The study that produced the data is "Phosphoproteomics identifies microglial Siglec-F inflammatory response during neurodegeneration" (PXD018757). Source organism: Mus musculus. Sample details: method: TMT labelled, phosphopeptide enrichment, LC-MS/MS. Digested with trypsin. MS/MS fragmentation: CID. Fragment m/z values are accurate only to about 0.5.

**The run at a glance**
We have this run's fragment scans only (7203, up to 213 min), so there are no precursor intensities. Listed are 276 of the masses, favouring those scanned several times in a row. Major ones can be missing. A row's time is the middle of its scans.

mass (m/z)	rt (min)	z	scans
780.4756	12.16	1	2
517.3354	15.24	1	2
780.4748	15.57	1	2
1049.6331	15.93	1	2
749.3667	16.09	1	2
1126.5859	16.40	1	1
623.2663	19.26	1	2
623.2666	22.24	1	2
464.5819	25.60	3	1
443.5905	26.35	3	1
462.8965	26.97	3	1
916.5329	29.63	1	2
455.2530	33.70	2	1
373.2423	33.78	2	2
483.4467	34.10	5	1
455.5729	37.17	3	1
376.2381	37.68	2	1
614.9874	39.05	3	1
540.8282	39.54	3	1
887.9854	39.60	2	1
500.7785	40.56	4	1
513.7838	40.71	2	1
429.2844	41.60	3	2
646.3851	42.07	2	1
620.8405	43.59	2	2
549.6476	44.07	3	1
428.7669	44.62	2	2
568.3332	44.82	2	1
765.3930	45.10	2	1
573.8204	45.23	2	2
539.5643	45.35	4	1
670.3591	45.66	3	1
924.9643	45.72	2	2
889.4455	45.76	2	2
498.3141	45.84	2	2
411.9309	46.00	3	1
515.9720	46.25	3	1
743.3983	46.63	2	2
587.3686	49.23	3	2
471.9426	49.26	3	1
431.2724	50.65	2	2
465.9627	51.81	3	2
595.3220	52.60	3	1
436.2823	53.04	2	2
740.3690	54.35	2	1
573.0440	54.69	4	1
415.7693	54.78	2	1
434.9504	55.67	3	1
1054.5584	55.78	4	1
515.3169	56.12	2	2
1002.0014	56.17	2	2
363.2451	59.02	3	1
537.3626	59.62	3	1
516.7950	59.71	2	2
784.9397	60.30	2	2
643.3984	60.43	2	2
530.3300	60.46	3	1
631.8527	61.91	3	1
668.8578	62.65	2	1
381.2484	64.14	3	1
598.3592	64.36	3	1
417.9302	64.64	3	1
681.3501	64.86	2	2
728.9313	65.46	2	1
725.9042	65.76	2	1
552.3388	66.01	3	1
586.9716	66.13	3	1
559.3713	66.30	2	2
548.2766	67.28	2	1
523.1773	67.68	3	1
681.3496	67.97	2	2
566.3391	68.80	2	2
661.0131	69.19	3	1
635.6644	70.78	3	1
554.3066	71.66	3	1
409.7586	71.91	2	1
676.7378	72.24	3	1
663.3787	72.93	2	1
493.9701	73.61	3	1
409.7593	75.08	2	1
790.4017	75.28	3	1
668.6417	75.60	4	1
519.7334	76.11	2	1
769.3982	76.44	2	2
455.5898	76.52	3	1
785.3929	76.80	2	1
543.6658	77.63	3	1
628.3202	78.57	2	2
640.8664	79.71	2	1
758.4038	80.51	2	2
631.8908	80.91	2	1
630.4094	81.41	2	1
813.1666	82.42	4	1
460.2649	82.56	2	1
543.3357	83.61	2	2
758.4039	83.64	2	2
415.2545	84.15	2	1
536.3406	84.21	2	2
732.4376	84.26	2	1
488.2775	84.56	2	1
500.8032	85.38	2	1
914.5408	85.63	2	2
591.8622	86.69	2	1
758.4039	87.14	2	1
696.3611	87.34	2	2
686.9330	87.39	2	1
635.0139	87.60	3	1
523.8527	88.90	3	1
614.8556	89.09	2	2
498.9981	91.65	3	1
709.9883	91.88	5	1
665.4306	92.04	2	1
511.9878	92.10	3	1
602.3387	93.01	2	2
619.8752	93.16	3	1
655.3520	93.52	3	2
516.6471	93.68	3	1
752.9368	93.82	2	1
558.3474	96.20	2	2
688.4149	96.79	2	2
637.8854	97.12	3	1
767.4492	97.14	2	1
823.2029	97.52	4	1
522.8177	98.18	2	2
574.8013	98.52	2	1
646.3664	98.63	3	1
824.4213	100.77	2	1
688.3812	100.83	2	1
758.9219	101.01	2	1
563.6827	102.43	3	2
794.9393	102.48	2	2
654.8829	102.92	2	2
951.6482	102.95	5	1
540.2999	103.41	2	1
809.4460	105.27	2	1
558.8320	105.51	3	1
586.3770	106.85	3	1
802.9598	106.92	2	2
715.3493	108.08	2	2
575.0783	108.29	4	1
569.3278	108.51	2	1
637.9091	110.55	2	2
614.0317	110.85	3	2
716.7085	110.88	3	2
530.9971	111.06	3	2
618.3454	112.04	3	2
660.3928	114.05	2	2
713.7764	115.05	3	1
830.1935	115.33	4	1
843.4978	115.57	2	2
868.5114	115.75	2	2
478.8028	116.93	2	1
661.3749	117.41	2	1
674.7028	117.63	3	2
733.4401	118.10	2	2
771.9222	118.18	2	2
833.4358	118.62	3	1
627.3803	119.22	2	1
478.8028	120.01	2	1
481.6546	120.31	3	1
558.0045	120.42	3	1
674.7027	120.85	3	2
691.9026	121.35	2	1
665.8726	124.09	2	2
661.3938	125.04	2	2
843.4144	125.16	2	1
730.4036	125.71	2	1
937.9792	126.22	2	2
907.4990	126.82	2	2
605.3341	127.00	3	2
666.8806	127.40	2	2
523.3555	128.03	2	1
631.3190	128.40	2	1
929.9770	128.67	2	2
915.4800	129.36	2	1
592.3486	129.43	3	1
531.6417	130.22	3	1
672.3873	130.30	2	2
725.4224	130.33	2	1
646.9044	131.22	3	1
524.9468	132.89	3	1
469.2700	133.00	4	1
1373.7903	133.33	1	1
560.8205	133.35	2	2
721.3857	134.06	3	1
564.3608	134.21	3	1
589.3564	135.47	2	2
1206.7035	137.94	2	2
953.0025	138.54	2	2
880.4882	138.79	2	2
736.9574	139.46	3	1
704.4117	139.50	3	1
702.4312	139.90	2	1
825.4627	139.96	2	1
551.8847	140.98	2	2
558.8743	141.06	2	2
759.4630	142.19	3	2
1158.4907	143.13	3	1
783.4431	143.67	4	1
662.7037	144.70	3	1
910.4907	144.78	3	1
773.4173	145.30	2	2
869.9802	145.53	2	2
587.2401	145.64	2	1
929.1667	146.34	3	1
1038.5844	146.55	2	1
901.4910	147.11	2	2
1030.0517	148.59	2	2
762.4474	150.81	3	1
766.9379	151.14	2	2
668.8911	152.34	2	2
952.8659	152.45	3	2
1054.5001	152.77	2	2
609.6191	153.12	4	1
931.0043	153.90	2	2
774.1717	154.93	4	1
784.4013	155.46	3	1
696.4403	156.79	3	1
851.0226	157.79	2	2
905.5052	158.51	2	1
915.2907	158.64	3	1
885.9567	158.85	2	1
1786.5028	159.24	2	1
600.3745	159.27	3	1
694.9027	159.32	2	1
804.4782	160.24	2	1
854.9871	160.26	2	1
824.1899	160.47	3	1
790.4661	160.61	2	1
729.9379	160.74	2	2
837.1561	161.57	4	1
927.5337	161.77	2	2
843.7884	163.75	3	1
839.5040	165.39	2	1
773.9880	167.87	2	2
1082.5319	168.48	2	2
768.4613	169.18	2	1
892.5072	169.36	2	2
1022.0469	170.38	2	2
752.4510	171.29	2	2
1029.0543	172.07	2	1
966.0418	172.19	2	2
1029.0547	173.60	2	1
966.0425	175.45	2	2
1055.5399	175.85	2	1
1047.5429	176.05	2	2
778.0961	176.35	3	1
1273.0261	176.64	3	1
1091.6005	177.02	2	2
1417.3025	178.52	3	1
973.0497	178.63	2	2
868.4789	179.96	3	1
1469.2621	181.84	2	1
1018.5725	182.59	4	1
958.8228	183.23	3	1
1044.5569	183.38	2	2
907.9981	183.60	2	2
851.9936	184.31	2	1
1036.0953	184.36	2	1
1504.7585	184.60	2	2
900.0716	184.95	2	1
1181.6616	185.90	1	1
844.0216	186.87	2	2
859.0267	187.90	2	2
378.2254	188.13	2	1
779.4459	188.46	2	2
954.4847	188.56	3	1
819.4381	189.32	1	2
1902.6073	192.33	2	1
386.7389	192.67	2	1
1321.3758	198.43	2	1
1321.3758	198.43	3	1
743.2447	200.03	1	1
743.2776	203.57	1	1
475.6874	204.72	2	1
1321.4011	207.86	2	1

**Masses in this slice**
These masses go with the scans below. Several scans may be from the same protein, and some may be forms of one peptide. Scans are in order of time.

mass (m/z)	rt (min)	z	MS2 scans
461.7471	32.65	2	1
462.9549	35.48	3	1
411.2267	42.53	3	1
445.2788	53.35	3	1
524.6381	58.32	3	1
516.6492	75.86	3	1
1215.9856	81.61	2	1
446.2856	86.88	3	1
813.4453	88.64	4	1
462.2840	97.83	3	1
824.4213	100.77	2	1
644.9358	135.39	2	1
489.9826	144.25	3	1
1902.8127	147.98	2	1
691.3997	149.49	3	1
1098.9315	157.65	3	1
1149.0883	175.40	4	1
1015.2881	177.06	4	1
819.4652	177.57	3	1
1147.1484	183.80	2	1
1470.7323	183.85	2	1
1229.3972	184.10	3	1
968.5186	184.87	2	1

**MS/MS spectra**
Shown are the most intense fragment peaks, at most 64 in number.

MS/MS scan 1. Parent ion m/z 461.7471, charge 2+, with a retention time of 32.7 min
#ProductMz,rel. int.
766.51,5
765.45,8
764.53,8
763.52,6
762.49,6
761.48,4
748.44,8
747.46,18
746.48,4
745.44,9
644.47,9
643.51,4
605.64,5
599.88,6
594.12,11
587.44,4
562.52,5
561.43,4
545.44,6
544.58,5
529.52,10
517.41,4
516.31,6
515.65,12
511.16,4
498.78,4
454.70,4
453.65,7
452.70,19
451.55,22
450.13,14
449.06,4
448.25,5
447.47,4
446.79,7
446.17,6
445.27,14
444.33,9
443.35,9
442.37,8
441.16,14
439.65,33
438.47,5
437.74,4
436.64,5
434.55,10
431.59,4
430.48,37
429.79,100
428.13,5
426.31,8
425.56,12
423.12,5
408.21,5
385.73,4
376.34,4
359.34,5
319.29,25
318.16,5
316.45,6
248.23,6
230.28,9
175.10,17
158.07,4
Potential peptides: no peptide assigned

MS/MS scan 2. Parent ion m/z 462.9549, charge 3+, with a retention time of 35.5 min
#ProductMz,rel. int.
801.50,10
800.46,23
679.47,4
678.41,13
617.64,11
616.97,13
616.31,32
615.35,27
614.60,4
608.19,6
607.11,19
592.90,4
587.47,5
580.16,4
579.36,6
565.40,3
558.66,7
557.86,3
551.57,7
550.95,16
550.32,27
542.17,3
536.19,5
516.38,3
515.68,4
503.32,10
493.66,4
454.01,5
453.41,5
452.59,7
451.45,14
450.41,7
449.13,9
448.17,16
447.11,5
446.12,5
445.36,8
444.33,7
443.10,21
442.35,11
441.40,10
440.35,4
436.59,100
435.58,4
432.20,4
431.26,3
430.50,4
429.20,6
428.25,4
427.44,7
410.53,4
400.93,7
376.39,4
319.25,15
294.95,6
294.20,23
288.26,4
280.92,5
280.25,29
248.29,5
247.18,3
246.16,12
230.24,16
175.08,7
Potential peptides:
1. (+229.16)-K(+229.16)PAETNLR | about even, 55%
Peak identities: 175.08 (y1); 288.26 (y2); 294.20 (b1²⁺); 443.10 (b4²⁺); 503.32 (y4); 550.32 (b6²⁺); 587.47 (b1); 607.11 (b7²⁺); 615.35 (y5-NH3); 800.46 (y7); 801.50 (y7 13C)

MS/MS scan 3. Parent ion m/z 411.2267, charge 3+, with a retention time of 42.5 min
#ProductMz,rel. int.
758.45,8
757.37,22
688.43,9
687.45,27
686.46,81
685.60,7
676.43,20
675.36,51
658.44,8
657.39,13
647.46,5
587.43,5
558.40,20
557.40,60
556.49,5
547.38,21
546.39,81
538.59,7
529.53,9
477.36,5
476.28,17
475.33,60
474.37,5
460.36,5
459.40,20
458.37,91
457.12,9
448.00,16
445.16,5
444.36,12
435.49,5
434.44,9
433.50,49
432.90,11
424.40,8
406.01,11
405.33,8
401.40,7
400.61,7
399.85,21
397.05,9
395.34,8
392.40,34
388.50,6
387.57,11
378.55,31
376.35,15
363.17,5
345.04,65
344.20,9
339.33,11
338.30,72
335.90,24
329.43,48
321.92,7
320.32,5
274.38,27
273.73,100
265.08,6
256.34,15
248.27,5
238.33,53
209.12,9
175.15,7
Potential peptides:
1. (+229.16)-DIVEAHYR | almost certain, 99%
Peak identities: 175.15 (y1); 238.33 (y3²⁺); 273.73 (y4²⁺); 320.32 (y2-H2O); 338.30 (y2 or y5²⁺); 405.33 (precursor-H2O³⁺); 444.36 (y7²⁺); 448.00 (b6²⁺); 458.37 (b2); 459.40 (b2 13C); 475.33 (y3); 476.28 (y3 13C); 529.53 (b7²⁺); 546.39 (y4); 547.38 (y4 13C); 557.40 (b3); 558.40 (b3 13C); 657.39 (y5-H2O); 675.36 (y5); 676.43 (y5 13C); 686.46 (b4); 687.45 (b4 13C); 757.37 (y6-NH3 or b5)

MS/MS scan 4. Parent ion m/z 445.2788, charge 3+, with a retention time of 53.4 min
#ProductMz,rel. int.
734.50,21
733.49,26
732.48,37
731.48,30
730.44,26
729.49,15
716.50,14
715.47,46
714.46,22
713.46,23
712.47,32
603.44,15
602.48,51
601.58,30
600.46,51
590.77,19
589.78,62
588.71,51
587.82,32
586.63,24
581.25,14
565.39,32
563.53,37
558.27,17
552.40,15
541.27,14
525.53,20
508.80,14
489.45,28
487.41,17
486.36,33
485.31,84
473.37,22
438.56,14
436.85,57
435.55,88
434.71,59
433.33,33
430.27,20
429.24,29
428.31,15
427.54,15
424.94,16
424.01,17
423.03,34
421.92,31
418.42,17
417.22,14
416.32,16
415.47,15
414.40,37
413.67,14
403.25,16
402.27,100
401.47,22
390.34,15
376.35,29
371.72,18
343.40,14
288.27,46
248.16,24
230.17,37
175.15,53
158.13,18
Potential peptides: none found

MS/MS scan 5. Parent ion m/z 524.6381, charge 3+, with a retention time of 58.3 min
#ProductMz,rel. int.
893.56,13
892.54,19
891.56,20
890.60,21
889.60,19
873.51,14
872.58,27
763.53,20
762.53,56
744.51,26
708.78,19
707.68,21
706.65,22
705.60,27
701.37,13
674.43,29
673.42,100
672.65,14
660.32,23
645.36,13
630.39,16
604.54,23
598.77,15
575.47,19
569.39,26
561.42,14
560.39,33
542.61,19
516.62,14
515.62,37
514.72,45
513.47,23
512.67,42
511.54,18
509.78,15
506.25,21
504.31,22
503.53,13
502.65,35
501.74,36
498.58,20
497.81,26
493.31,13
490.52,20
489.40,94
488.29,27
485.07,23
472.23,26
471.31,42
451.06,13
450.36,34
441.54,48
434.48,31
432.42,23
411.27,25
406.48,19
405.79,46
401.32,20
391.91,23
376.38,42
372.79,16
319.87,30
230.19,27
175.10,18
Potential peptides:
1. (+229.16)-AC(+57.02)VIHGTDLK(+229.16) | almost certain, 99%
Peak identities: 376.38 (y1); 405.79 (b5²⁺); 434.48 (b6²⁺); 450.36 (y6²⁺); 485.07 (b7²⁺); 489.40 (y2); 490.52 (y2 13C); 542.61 (b8²⁺); 560.39 (b3); 561.42 (b3 13C); 604.54 (y3); 673.42 (b4); 674.43 (b4 13C); 705.60 (y4); 762.53 (y5); 763.53 (y5 13C)

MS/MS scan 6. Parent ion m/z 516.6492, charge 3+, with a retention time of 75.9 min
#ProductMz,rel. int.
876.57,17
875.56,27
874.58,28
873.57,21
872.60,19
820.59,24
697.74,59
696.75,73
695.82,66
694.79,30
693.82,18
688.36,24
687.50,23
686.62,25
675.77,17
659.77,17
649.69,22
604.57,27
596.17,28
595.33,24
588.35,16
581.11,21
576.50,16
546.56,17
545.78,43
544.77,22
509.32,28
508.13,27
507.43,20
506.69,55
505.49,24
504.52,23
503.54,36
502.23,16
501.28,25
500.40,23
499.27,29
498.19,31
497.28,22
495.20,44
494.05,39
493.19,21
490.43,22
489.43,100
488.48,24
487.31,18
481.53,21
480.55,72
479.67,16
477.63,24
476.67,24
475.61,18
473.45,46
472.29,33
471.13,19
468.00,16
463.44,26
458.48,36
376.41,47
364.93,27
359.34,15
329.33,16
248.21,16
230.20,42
Potential peptides: unassigned

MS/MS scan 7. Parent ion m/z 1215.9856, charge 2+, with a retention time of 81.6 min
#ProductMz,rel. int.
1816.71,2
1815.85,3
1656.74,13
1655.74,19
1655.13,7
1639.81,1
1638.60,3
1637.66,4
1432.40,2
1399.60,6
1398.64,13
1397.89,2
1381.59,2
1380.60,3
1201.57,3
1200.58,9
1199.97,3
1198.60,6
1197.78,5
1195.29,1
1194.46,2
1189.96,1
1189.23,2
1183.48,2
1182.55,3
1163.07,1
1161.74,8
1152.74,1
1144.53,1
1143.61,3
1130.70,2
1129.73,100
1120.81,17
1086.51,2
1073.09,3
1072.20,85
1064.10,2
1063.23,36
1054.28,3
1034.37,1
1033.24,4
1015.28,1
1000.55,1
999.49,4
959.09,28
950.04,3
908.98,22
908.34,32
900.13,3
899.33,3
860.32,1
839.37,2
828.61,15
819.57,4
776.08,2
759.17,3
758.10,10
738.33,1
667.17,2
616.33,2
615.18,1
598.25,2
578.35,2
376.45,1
Potential peptides:
1. (+42.01)-MDPETC(+57.02)PC(+57.02)PTGGSC(+57.02)TC(+57.02)SDK(+229.16) | almost certain, 99%
Peak identities: 578.35 (y3); 598.25 (b5-H2O); 758.10 (b6-H2O); 759.17 (b6-H2O 13C); 819.57 (y13-H2O²⁺); 828.61 (y13²⁺); 839.37 (y5); 908.34 (y14²⁺); 950.04 (y15-H2O²⁺); 959.09 (y15²⁺); 999.49 (y6); 1000.55 (y6 13C); 1033.24 (b8); 1034.37 (b8 13C); 1063.23 (y17-H2O²⁺); 1072.20 (y17²⁺); 1086.51 (y7); 1129.73 (y18²⁺); 1143.61 (y8); 1144.53 (y8 13C); 1182.55 (y9-H2O); 1200.58 (y9); 1201.57 (y9 13C); 1380.60 (y11-H2O); 1398.64 (y11); 1399.60 (y11 13C); 1432.40 (b13); 1637.66 (y13-H2O); 1638.60 (y13-H2O 13C); 1655.74 (y13); 1656.74 (y13 13C); 1815.85 (y14); 1816.71 (y14 13C)

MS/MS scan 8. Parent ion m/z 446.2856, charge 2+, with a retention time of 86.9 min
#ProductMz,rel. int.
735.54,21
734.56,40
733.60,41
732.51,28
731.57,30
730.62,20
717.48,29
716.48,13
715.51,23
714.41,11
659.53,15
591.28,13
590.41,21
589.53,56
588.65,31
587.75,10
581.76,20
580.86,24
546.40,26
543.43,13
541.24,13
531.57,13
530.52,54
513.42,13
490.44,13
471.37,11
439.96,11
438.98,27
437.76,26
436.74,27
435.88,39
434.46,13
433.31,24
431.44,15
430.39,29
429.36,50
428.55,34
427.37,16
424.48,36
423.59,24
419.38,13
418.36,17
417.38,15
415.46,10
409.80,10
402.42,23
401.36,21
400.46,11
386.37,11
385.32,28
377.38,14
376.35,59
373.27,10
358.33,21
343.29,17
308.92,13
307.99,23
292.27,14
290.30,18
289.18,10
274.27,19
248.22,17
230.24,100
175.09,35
Potential peptides: not identified

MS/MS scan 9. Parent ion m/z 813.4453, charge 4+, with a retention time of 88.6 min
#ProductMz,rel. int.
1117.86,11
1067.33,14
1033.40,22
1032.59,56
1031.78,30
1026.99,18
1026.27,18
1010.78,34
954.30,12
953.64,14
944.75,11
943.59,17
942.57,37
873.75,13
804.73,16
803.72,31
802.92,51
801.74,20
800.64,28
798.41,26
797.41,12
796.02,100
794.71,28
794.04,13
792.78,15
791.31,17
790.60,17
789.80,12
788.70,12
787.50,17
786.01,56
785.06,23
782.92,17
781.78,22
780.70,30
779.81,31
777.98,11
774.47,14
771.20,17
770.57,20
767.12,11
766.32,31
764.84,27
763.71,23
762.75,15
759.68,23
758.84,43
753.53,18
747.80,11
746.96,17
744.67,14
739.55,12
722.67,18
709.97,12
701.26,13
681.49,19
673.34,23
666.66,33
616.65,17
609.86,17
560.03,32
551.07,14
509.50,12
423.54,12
Potential peptides:
1. (+229.16)-EK(+229.16)ETATLNC(+57.02)QSSGSK(+229.16)PAAQLTWR | almost certain, 99%
Peak identities: 423.54 (b3²⁺ or y7²⁺); 509.50 (b5²⁺); 560.03 (b6²⁺); 616.65 (b7²⁺); 722.67 (y11²⁺); 753.53 (b9²⁺); 766.32 (y12²⁺); 774.47 (y6); 802.92 (y20³⁺ or b16³⁺); 873.75 (y14²⁺); 942.57 (y8); 943.59 (y8 13C); 953.64 (y15²⁺); 1010.78 (y16²⁺); 1067.33 (y17²⁺); 1117.86 (y18²⁺)

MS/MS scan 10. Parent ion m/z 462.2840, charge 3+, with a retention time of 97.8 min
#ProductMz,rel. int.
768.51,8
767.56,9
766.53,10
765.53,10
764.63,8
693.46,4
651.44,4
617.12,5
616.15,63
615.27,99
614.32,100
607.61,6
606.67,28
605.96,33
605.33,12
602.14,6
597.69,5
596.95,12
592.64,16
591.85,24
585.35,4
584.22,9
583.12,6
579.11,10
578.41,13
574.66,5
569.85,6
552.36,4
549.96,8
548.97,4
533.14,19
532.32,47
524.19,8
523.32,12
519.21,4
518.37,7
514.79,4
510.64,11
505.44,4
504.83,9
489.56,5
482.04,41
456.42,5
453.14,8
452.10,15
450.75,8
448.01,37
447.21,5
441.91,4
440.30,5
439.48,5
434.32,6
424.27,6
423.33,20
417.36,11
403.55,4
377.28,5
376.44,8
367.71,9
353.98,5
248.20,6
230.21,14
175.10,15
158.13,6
Potential peptides:
1. (+229.16)-FK(+229.16)VETFR | highly likely, 90%
Peak identities: 158.13 (y1-NH3); 175.10 (y1); 367.71 (b2²⁺); 417.36 (b3²⁺); 423.33 (y3); 424.27 (y3 13C); 482.04 (b4²⁺); 504.83 (y6²⁺); 523.32 (b5-H2O²⁺); 532.32 (b5²⁺); 552.36 (y4); 596.95 (b6-H2O²⁺); 605.96 (b6²⁺); 651.44 (y5)

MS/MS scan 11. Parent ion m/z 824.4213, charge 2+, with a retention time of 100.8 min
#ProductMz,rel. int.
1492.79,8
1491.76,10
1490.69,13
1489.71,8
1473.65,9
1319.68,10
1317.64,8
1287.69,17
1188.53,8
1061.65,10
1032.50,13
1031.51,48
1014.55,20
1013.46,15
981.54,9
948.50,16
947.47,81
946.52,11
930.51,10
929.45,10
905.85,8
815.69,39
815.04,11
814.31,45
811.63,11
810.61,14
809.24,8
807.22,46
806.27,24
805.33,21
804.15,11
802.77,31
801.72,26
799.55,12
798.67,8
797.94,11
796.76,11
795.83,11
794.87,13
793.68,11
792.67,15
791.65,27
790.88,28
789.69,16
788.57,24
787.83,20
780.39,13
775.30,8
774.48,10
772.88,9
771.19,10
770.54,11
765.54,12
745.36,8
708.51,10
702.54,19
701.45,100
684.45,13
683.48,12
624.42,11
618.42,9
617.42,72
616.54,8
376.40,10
Potential peptides:
1. (+229.16)-TNGDQSDQLVWR | almost certain, 99%
Peak identities: 617.42 (b4); 618.42 (b4 13C); 683.48 (y5-H2O); 684.45 (y5-NH3); 701.45 (y5); 702.54 (y5 13C); 745.36 (b5); 815.69 (precursor-H2O²⁺); 929.45 (b7-H2O); 947.47 (b7); 948.50 (b7 13C); 1014.55 (y8-NH3); 1031.51 (y8); 1032.50 (y8 13C); 1188.53 (b9); 1287.69 (b10); 1317.64 (y11); 1473.65 (b11)

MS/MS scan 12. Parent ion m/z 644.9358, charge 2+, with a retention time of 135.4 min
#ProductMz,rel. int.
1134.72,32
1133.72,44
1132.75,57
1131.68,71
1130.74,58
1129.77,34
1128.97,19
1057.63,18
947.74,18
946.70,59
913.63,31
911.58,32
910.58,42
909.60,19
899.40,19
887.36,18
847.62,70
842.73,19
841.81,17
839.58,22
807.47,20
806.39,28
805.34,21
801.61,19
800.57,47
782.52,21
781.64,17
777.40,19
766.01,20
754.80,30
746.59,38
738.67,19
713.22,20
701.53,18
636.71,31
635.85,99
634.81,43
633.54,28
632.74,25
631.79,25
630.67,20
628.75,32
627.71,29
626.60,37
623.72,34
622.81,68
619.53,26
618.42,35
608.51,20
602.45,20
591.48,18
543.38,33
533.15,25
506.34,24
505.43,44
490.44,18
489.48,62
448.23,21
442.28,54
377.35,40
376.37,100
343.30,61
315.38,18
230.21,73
Potential peptides:
1. (+229.16)-LVTTGVLK(+229.16) | highly likely, 85%
Peak identities: 315.38 (a1); 343.30 (b1); 376.37 (y1); 442.28 (b2); 489.48 (y2); 490.44 (y2 13C); 543.38 (b3); 635.85 (precursor-H2O²⁺); 701.53 (b5); 746.59 (y5); 782.52 (b6-H2O); 800.57 (b6); 801.61 (b6 13C); 847.62 (y6); 913.63 (b7); 946.70 (y7); 947.74 (y7 13C)

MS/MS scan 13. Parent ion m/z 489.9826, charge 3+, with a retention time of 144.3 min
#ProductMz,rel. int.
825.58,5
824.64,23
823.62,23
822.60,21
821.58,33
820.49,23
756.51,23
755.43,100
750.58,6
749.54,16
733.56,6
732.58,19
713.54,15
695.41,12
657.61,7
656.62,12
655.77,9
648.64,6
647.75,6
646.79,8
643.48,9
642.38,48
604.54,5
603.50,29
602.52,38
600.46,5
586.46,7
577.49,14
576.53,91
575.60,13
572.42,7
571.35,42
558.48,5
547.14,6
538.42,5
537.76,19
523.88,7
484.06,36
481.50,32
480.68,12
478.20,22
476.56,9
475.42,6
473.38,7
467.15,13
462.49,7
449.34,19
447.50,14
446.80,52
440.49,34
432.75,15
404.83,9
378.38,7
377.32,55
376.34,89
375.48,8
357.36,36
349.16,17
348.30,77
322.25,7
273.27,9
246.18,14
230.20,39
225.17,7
Potential peptides:
1. (+229.16)-VLEALHSIK(+229.16) | more likely than not, 70%
Peak identities: 357.36 (y4²⁺); 376.34 (y1); 446.80 (b6²⁺); 449.34 (y6²⁺); 484.06 (precursor-H2O³⁺); 571.35 (b3); 572.42 (b3 13C); 576.53 (y3); 577.49 (y3 13C); 642.38 (b4); 643.48 (b4 13C); 695.41 (y4-H2O); 713.54 (y4); 755.43 (b5); 756.51 (b5 13C)

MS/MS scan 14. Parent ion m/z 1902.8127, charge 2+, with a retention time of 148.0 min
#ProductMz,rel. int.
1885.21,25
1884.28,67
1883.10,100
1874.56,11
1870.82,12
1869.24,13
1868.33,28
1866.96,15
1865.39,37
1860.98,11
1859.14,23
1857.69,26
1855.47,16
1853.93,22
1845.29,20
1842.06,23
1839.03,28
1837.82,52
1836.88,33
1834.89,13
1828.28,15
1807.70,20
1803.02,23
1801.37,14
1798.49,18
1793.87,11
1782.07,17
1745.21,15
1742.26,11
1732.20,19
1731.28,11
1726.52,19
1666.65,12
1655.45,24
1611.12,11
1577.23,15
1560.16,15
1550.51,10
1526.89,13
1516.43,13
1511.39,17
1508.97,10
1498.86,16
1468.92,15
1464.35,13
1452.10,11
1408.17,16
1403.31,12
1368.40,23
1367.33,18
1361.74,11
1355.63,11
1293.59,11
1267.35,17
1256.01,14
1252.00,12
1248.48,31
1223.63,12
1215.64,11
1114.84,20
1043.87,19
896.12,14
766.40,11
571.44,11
Potential peptides: no peptide assigned

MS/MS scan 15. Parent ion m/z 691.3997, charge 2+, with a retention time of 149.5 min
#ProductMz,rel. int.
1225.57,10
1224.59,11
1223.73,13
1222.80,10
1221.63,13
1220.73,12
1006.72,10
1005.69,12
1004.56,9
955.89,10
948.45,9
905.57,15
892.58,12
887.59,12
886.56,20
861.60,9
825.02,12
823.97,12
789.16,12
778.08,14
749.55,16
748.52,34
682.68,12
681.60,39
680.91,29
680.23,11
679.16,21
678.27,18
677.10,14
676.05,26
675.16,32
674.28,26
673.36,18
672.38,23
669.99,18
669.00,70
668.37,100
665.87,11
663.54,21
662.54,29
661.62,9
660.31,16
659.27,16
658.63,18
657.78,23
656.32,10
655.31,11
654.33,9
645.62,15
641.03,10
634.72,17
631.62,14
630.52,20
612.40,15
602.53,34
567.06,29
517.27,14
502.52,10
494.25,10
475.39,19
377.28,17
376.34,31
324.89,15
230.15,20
Potential peptides:
1. (+229.16)-FIWNSEK(+229.16) | less likely, 30%
Peak identities: 376.34 (y1); 892.58 (y5); 1005.69 (y6)

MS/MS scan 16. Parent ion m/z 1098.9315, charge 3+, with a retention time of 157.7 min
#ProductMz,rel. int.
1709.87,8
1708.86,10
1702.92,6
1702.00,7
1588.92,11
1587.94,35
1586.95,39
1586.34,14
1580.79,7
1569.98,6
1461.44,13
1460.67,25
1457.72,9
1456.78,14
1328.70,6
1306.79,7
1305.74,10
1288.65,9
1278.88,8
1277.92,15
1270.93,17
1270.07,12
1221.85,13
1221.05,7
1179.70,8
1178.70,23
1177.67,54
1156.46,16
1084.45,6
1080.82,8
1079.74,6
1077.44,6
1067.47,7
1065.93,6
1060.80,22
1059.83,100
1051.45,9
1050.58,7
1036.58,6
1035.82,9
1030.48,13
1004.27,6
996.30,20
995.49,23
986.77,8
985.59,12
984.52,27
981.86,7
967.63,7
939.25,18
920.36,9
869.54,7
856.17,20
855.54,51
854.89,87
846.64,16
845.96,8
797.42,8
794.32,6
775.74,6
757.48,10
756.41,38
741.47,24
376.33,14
Potential peptides:
1. (+229.16)-QSPVDIDTATAQHDPALQPLLISYDK(+229.16) | almost certain, 99%
Peak identities: 376.33 (y1); 741.47 (y4); 756.41 (b5); 757.48 (b5 13C); 797.42 (b13²⁺); 845.96 (b14-H2O²⁺); 854.89 (b14²⁺); 869.54 (b6); 920.36 (y14²⁺); 939.25 (b16²⁺); 967.63 (y6); 984.52 (b7); 985.59 (b7 13C); 995.49 (b17²⁺); 1050.58 (b18-H2O²⁺); 1059.83 (b18²⁺); 1067.47 (b8-H2O); 1080.82 (y7); 1177.67 (y8); 1178.70 (y8 13C); 1221.05 (b21²⁺); 1270.07 (y21²⁺); 1277.92 (b22²⁺); 1305.74 (y9); 1306.79 (y9 13C); 1328.70 (b11); 1456.78 (b12); 1457.72 (b12 13C); 1569.98 (y12-NH3); 1586.95 (y12); 1587.94 (y12 13C); 1702.00 (y13); 1702.92 (y13 13C); 1708.86 (b14); 1709.87 (b14 13C)

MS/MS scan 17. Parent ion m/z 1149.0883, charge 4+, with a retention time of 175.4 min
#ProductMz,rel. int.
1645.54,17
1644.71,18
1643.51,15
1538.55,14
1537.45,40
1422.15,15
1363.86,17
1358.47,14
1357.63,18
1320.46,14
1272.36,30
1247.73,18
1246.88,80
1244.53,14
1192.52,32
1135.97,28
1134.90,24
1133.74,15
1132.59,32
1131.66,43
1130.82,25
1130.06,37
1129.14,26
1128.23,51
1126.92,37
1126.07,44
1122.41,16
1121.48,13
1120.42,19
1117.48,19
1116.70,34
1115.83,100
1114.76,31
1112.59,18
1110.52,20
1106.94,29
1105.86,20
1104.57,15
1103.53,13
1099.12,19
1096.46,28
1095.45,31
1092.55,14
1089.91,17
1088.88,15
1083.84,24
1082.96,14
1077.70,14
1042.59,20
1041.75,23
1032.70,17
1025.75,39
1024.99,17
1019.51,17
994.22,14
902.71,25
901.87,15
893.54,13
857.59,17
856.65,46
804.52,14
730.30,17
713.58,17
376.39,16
Potential peptides:
1. (+229.16)-DEDK(+229.16)DK(+229.16)VGNIEYFGMGGYYGFPLQYYPYYGK(+229.16) | highly likely, 90%
Peak identities: 376.39 (y1); 856.65 (y5); 857.59 (y5 13C); 901.87 (b10²⁺); 1019.51 (y6); 1082.96 (y16²⁺); 1095.45 (b23³⁺); 1192.52 (b25³⁺); 1246.88 (b26³⁺); 1272.36 (b17²⁺); 1537.45 (b21²⁺)

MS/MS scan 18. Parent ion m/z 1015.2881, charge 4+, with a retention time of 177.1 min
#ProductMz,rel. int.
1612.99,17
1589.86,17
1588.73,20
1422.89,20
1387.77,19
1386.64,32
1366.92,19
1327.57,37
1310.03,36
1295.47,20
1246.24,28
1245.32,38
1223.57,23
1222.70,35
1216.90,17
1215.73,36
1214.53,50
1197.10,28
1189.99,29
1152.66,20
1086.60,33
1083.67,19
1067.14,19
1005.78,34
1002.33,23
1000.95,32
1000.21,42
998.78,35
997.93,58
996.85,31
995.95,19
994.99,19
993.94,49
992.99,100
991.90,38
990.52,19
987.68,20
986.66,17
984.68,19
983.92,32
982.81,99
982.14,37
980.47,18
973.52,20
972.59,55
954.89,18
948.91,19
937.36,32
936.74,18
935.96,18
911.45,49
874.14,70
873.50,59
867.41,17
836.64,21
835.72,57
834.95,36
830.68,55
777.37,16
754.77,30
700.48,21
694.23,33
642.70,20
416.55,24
Potential peptides:
1. (+229.16)-AC(+57.02)VIHGTDLK(+229.16)DFTSEQIDEILQNHTEIVFAR | almost certain, 99%
Peak identities: 754.77 (b16³⁺); 777.37 (b10²⁺); 830.68 (b18³⁺); 834.95 (b11²⁺); 867.41 (b6); 873.50 (b19³⁺); 911.45 (b20³⁺); 948.91 (b21³⁺ or y22-H2O³⁺); 972.59 (y8); 973.52 (y8 13C); 991.90 (b22³⁺); 992.99 (y23³⁺); 1067.14 (b15²⁺); 1083.67 (b8); 1086.60 (y9); 1189.99 (b27³⁺); 1214.53 (y10); 1215.73 (y10 13C); 1222.70 (b28³⁺); 1245.32 (b18²⁺); 1295.47 (b30³⁺); 1310.03 (b19²⁺); 1327.57 (y11)

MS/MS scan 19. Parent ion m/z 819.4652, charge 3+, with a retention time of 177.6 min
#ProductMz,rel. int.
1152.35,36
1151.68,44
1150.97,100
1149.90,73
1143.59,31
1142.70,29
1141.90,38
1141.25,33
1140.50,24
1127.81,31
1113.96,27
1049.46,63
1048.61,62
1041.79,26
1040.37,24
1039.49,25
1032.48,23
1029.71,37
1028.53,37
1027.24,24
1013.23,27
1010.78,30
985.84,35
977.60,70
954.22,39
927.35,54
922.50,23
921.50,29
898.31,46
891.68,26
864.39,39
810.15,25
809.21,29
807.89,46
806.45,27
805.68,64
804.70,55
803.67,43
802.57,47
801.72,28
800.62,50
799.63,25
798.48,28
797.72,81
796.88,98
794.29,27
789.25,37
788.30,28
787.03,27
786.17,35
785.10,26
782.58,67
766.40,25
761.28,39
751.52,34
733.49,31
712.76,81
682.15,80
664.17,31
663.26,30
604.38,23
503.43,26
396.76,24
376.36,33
Potential peptides:
1. (+229.16)-MAATFIGNSTAIQELFK(+229.16)R | almost certain, 99%
Peak identities: 396.76 (y4²⁺); 503.43 (b3); 604.38 (b4); 751.52 (b5); 796.88 (y12²⁺); 864.39 (b6); 921.50 (y5 or b7); 927.35 (y14²⁺); 977.60 (y15²⁺); 1013.23 (y16²⁺); 1048.61 (y17²⁺); 1049.46 (y6); 1141.90 (b17²⁺)

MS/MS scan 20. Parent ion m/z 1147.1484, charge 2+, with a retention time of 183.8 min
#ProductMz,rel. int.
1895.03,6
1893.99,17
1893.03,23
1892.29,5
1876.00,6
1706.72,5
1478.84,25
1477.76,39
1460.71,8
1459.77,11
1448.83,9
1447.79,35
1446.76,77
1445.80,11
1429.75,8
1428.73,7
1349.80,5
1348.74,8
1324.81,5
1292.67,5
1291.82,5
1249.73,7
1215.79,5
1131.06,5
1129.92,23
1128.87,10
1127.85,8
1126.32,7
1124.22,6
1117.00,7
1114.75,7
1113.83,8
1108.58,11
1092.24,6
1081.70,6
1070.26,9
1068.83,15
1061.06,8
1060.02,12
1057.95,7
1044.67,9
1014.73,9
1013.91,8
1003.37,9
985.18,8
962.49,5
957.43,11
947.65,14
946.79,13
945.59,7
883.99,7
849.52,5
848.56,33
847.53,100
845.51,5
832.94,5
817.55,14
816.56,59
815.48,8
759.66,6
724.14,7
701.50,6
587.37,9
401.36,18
Potential peptides:
1. (+229.16)-K(+229.16)NDEVSSLDAFLDLIR | almost certain, 99%
Peak identities: 401.36 (y3); 587.37 (b1); 701.50 (b2); 816.56 (b3); 817.55 (b3 13C); 832.94 (b11²⁺); 847.53 (y7); 848.56 (y7 13C); 945.59 (b4); 962.49 (y8); 1044.67 (b5); 1060.02 (b15²⁺); 1249.73 (y11); 1348.74 (y12); 1349.80 (y12 13C); 1428.73 (b9-H2O); 1429.75 (b9-NH3); 1446.76 (b9); 1447.79 (b9 13C); 1459.77 (y13-H2O); 1460.71 (y13-H2O 13C); 1477.76 (y13); 1478.84 (y13 13C); 1876.00 (b13-NH3); 1893.03 (b13); 1893.99 (b13 13C)

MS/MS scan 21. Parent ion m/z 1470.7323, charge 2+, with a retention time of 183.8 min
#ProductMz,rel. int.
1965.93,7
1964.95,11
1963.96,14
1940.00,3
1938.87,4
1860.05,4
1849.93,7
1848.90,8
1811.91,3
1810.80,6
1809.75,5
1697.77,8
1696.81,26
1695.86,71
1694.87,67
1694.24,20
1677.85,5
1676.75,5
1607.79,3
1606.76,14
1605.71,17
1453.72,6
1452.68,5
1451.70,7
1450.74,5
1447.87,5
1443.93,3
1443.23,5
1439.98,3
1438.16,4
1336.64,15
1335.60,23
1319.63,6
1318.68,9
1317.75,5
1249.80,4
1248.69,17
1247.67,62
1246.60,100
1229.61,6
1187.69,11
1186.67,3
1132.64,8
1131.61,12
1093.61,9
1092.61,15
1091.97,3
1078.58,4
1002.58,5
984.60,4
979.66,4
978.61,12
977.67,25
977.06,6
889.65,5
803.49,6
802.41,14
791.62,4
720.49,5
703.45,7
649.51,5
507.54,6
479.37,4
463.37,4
Potential peptides:
1. (+229.16)-NYPVVSIEDPFDQDDWAAWSK(+229.16) | almost certain, 99%
Peak identities: 463.37 (y2); 479.37 (a2); 649.51 (y3); 720.49 (y4); 791.62 (y5); 802.41 (b5); 803.49 (b5 13C); 889.65 (b6); 977.67 (y6); 978.61 (y6 13C); 984.60 (b7-H2O); 1002.58 (b7); 1092.61 (y7); 1093.61 (y7 13C); 1131.61 (b8); 1132.64 (b8 13C); 1229.61 (b9-NH3); 1246.60 (b9); 1247.67 (b9 13C); 1317.75 (y9-H2O); 1318.68 (y9-NH3); 1319.63 (y9-NH3 13C); 1335.60 (y9); 1336.64 (y9 13C); 1450.74 (y10); 1605.71 (b12); 1606.76 (b12 13C); 1676.75 (y12-H2O); 1694.87 (y12); 1695.86 (y12 13C); 1809.75 (y13); 1810.80 (y13 13C); 1848.90 (b14); 1849.93 (b14 13C); 1938.87 (y14); 1940.00 (y14 13C); 1963.96 (b15); 1964.95 (b15 13C)

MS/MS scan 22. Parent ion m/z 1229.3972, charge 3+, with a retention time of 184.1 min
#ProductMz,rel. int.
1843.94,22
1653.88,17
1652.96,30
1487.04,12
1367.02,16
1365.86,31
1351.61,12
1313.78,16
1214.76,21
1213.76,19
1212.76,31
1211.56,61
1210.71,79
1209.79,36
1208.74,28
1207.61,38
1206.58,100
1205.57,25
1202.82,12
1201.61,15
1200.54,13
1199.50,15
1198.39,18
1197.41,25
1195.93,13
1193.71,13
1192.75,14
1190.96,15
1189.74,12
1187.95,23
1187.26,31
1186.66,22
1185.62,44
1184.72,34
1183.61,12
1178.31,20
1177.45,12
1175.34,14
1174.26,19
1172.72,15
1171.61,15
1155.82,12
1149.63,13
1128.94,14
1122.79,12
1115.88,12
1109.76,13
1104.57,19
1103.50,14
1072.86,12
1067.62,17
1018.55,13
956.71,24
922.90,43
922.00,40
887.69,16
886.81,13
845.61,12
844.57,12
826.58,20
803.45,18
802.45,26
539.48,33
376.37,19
Potential peptides:
1. (+229.16)-LQLLEPFDK(+229.16)WDGK(+229.16)DLEDLQILIK(+229.16) | highly likely, 90%
Peak identities: 376.37 (y1); 826.58 (b5 or y5-NH3); 922.00 (y12²⁺ or y17³⁺); 922.90 (b11²⁺); 956.71 (y6); 1072.86 (y14²⁺ or y21³⁺); 1104.57 (b22³⁺); 1178.31 (b14-H2O²⁺); 1183.61 (y8-NH3); 1185.62 (b8); 1186.66 (b8 13C); 1187.26 (b14²⁺); 1313.78 (y9); 1365.86 (b17²⁺); 1843.94 (b11)

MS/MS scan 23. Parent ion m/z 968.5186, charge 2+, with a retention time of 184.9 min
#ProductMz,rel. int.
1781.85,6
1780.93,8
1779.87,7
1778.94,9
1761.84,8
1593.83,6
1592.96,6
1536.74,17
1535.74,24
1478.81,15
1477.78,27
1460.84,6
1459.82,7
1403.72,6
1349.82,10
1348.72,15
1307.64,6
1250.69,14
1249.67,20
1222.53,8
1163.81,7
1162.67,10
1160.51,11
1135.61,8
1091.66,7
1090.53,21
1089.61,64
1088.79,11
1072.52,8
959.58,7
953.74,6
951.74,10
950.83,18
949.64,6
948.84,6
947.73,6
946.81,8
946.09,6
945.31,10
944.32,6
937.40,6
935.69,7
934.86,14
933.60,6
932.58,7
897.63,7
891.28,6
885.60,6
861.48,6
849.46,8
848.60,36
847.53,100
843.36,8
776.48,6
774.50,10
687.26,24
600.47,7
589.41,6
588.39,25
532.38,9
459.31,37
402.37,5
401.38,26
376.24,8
Against scan 20, this peptide measures about 357.26 Da lighter. Shared peaks include scan 20's y3, y7, y11, y12 and y13. Shifted by that mass: that scan's b3 to 459.31 (b2 here), b4 to 588.39 (b3 here), b5 to 687.26 (b4 here), b9 to 1089.61 (b8 here), b13 to 1535.74 (b12 here).
Potential peptides:
1. (+229.16)-NDEVSSLDAFLDLIR | almost certain, 99%
Peak identities: 401.38 (y3); 402.37 (y3 13C); 459.31 (b2); 588.39 (b3); 589.41 (b3 13C); 687.26 (b4); 774.50 (b5); 776.48 (y6); 843.36 (b6-H2O); 847.53 (y7); 848.60 (y7 13C); 861.48 (b6); 959.58 (precursor-H2O²⁺); 1072.52 (b8-NH3); 1089.61 (b8); 1090.53 (b8 13C); 1160.51 (b9); 1162.67 (y10); 1163.81 (y10 13C); 1249.67 (y11); 1250.69 (y11 13C); 1307.64 (b10); 1348.72 (y12); 1349.82 (y12 13C); 1403.72 (b11-NH3); 1459.82 (y13-H2O); 1477.78 (y13); 1478.81 (y13 13C); 1535.74 (b12); 1536.74 (b12 13C); 1592.96 (y14); 1593.83 (y14 13C); 1761.84 (b14)

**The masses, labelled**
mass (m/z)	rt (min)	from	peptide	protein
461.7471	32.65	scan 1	no label	-
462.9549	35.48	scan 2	(+229.16)-K(+229.16)PAETNLR (uncertain)	Glul, if the peptide is right
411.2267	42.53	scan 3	(+229.16)-DIVEAHYR	Glul
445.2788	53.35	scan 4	no label	-
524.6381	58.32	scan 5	(+229.16)-AC(+57.02)VIHGTDLK(+229.16)	Atp1a3
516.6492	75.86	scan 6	no label	-
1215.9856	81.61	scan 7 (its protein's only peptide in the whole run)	(+42.01)-MDPETC(+57.02)PC(+57.02)PTGGSC(+57.02)TC(+57.02)SDK(+229.16)	Mt3 (rests on one peptide)
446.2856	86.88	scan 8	no label	-
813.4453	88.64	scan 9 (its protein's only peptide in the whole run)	(+229.16)-EK(+229.16)ETATLNC(+57.02)QSSGSK(+229.16)PAAQLTWR	Cadm3 (rests on one peptide)
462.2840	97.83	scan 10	(+229.16)-FK(+229.16)VETFR	Pebp1
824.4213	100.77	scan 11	(+229.16)-TNGDQSDQLVWR	Cpne6
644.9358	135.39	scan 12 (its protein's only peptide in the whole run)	(+229.16)-LVTTGVLK(+229.16)	H1-0 (rests on one peptide)
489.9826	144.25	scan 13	(+229.16)-VLEALHSIK(+229.16) (uncertain)	Ca2, if the peptide is right
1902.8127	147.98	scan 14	no label	-
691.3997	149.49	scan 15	(+229.16)-FIWNSEK(+229.16) (only a guess)	Atp1b1, if the peptide is right
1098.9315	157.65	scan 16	(+229.16)-QSPVDIDTATAQHDPALQPLLISYDK(+229.16)	Ca2
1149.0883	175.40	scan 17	(+229.16)-DEDK(+229.16)DK(+229.16)VGNIEYFGMGGYYGFPLQYYPYYGK(+229.16)	Atp1b1
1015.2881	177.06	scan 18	(+229.16)-AC(+57.02)VIHGTDLK(+229.16)DFTSEQIDEILQNHTEIVFAR	Atp1a3
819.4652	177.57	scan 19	(+229.16)-MAATFIGNSTAIQELFK(+229.16)R	Tubb4a
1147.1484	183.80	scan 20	(+229.16)-K(+229.16)NDEVSSLDAFLDLIR	Slc1a2
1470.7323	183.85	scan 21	(+229.16)-NYPVVSIEDPFDQDDWAAWSK(+229.16)	Eno2
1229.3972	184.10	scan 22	(+229.16)-LQLLEPFDK(+229.16)WDGK(+229.16)DLEDLQILIK(+229.16)	Aco2
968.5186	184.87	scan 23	(+229.16)-NDEVSSLDAFLDLIR	Slc1a2

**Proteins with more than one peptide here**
- Scans 5 and 18: 2 peptides of Sodium/potassium-transporting ATPase subunit alpha-3 (Atp1a3, Q6PIC6). These scans cover residues 652-682 of its 1013 residues.
- Scans 20 and 23: 2 peptides of Excitatory amino acid transporter 2 (Slc1a2, P43006). These scans cover residues 158-173 of its 572 residues.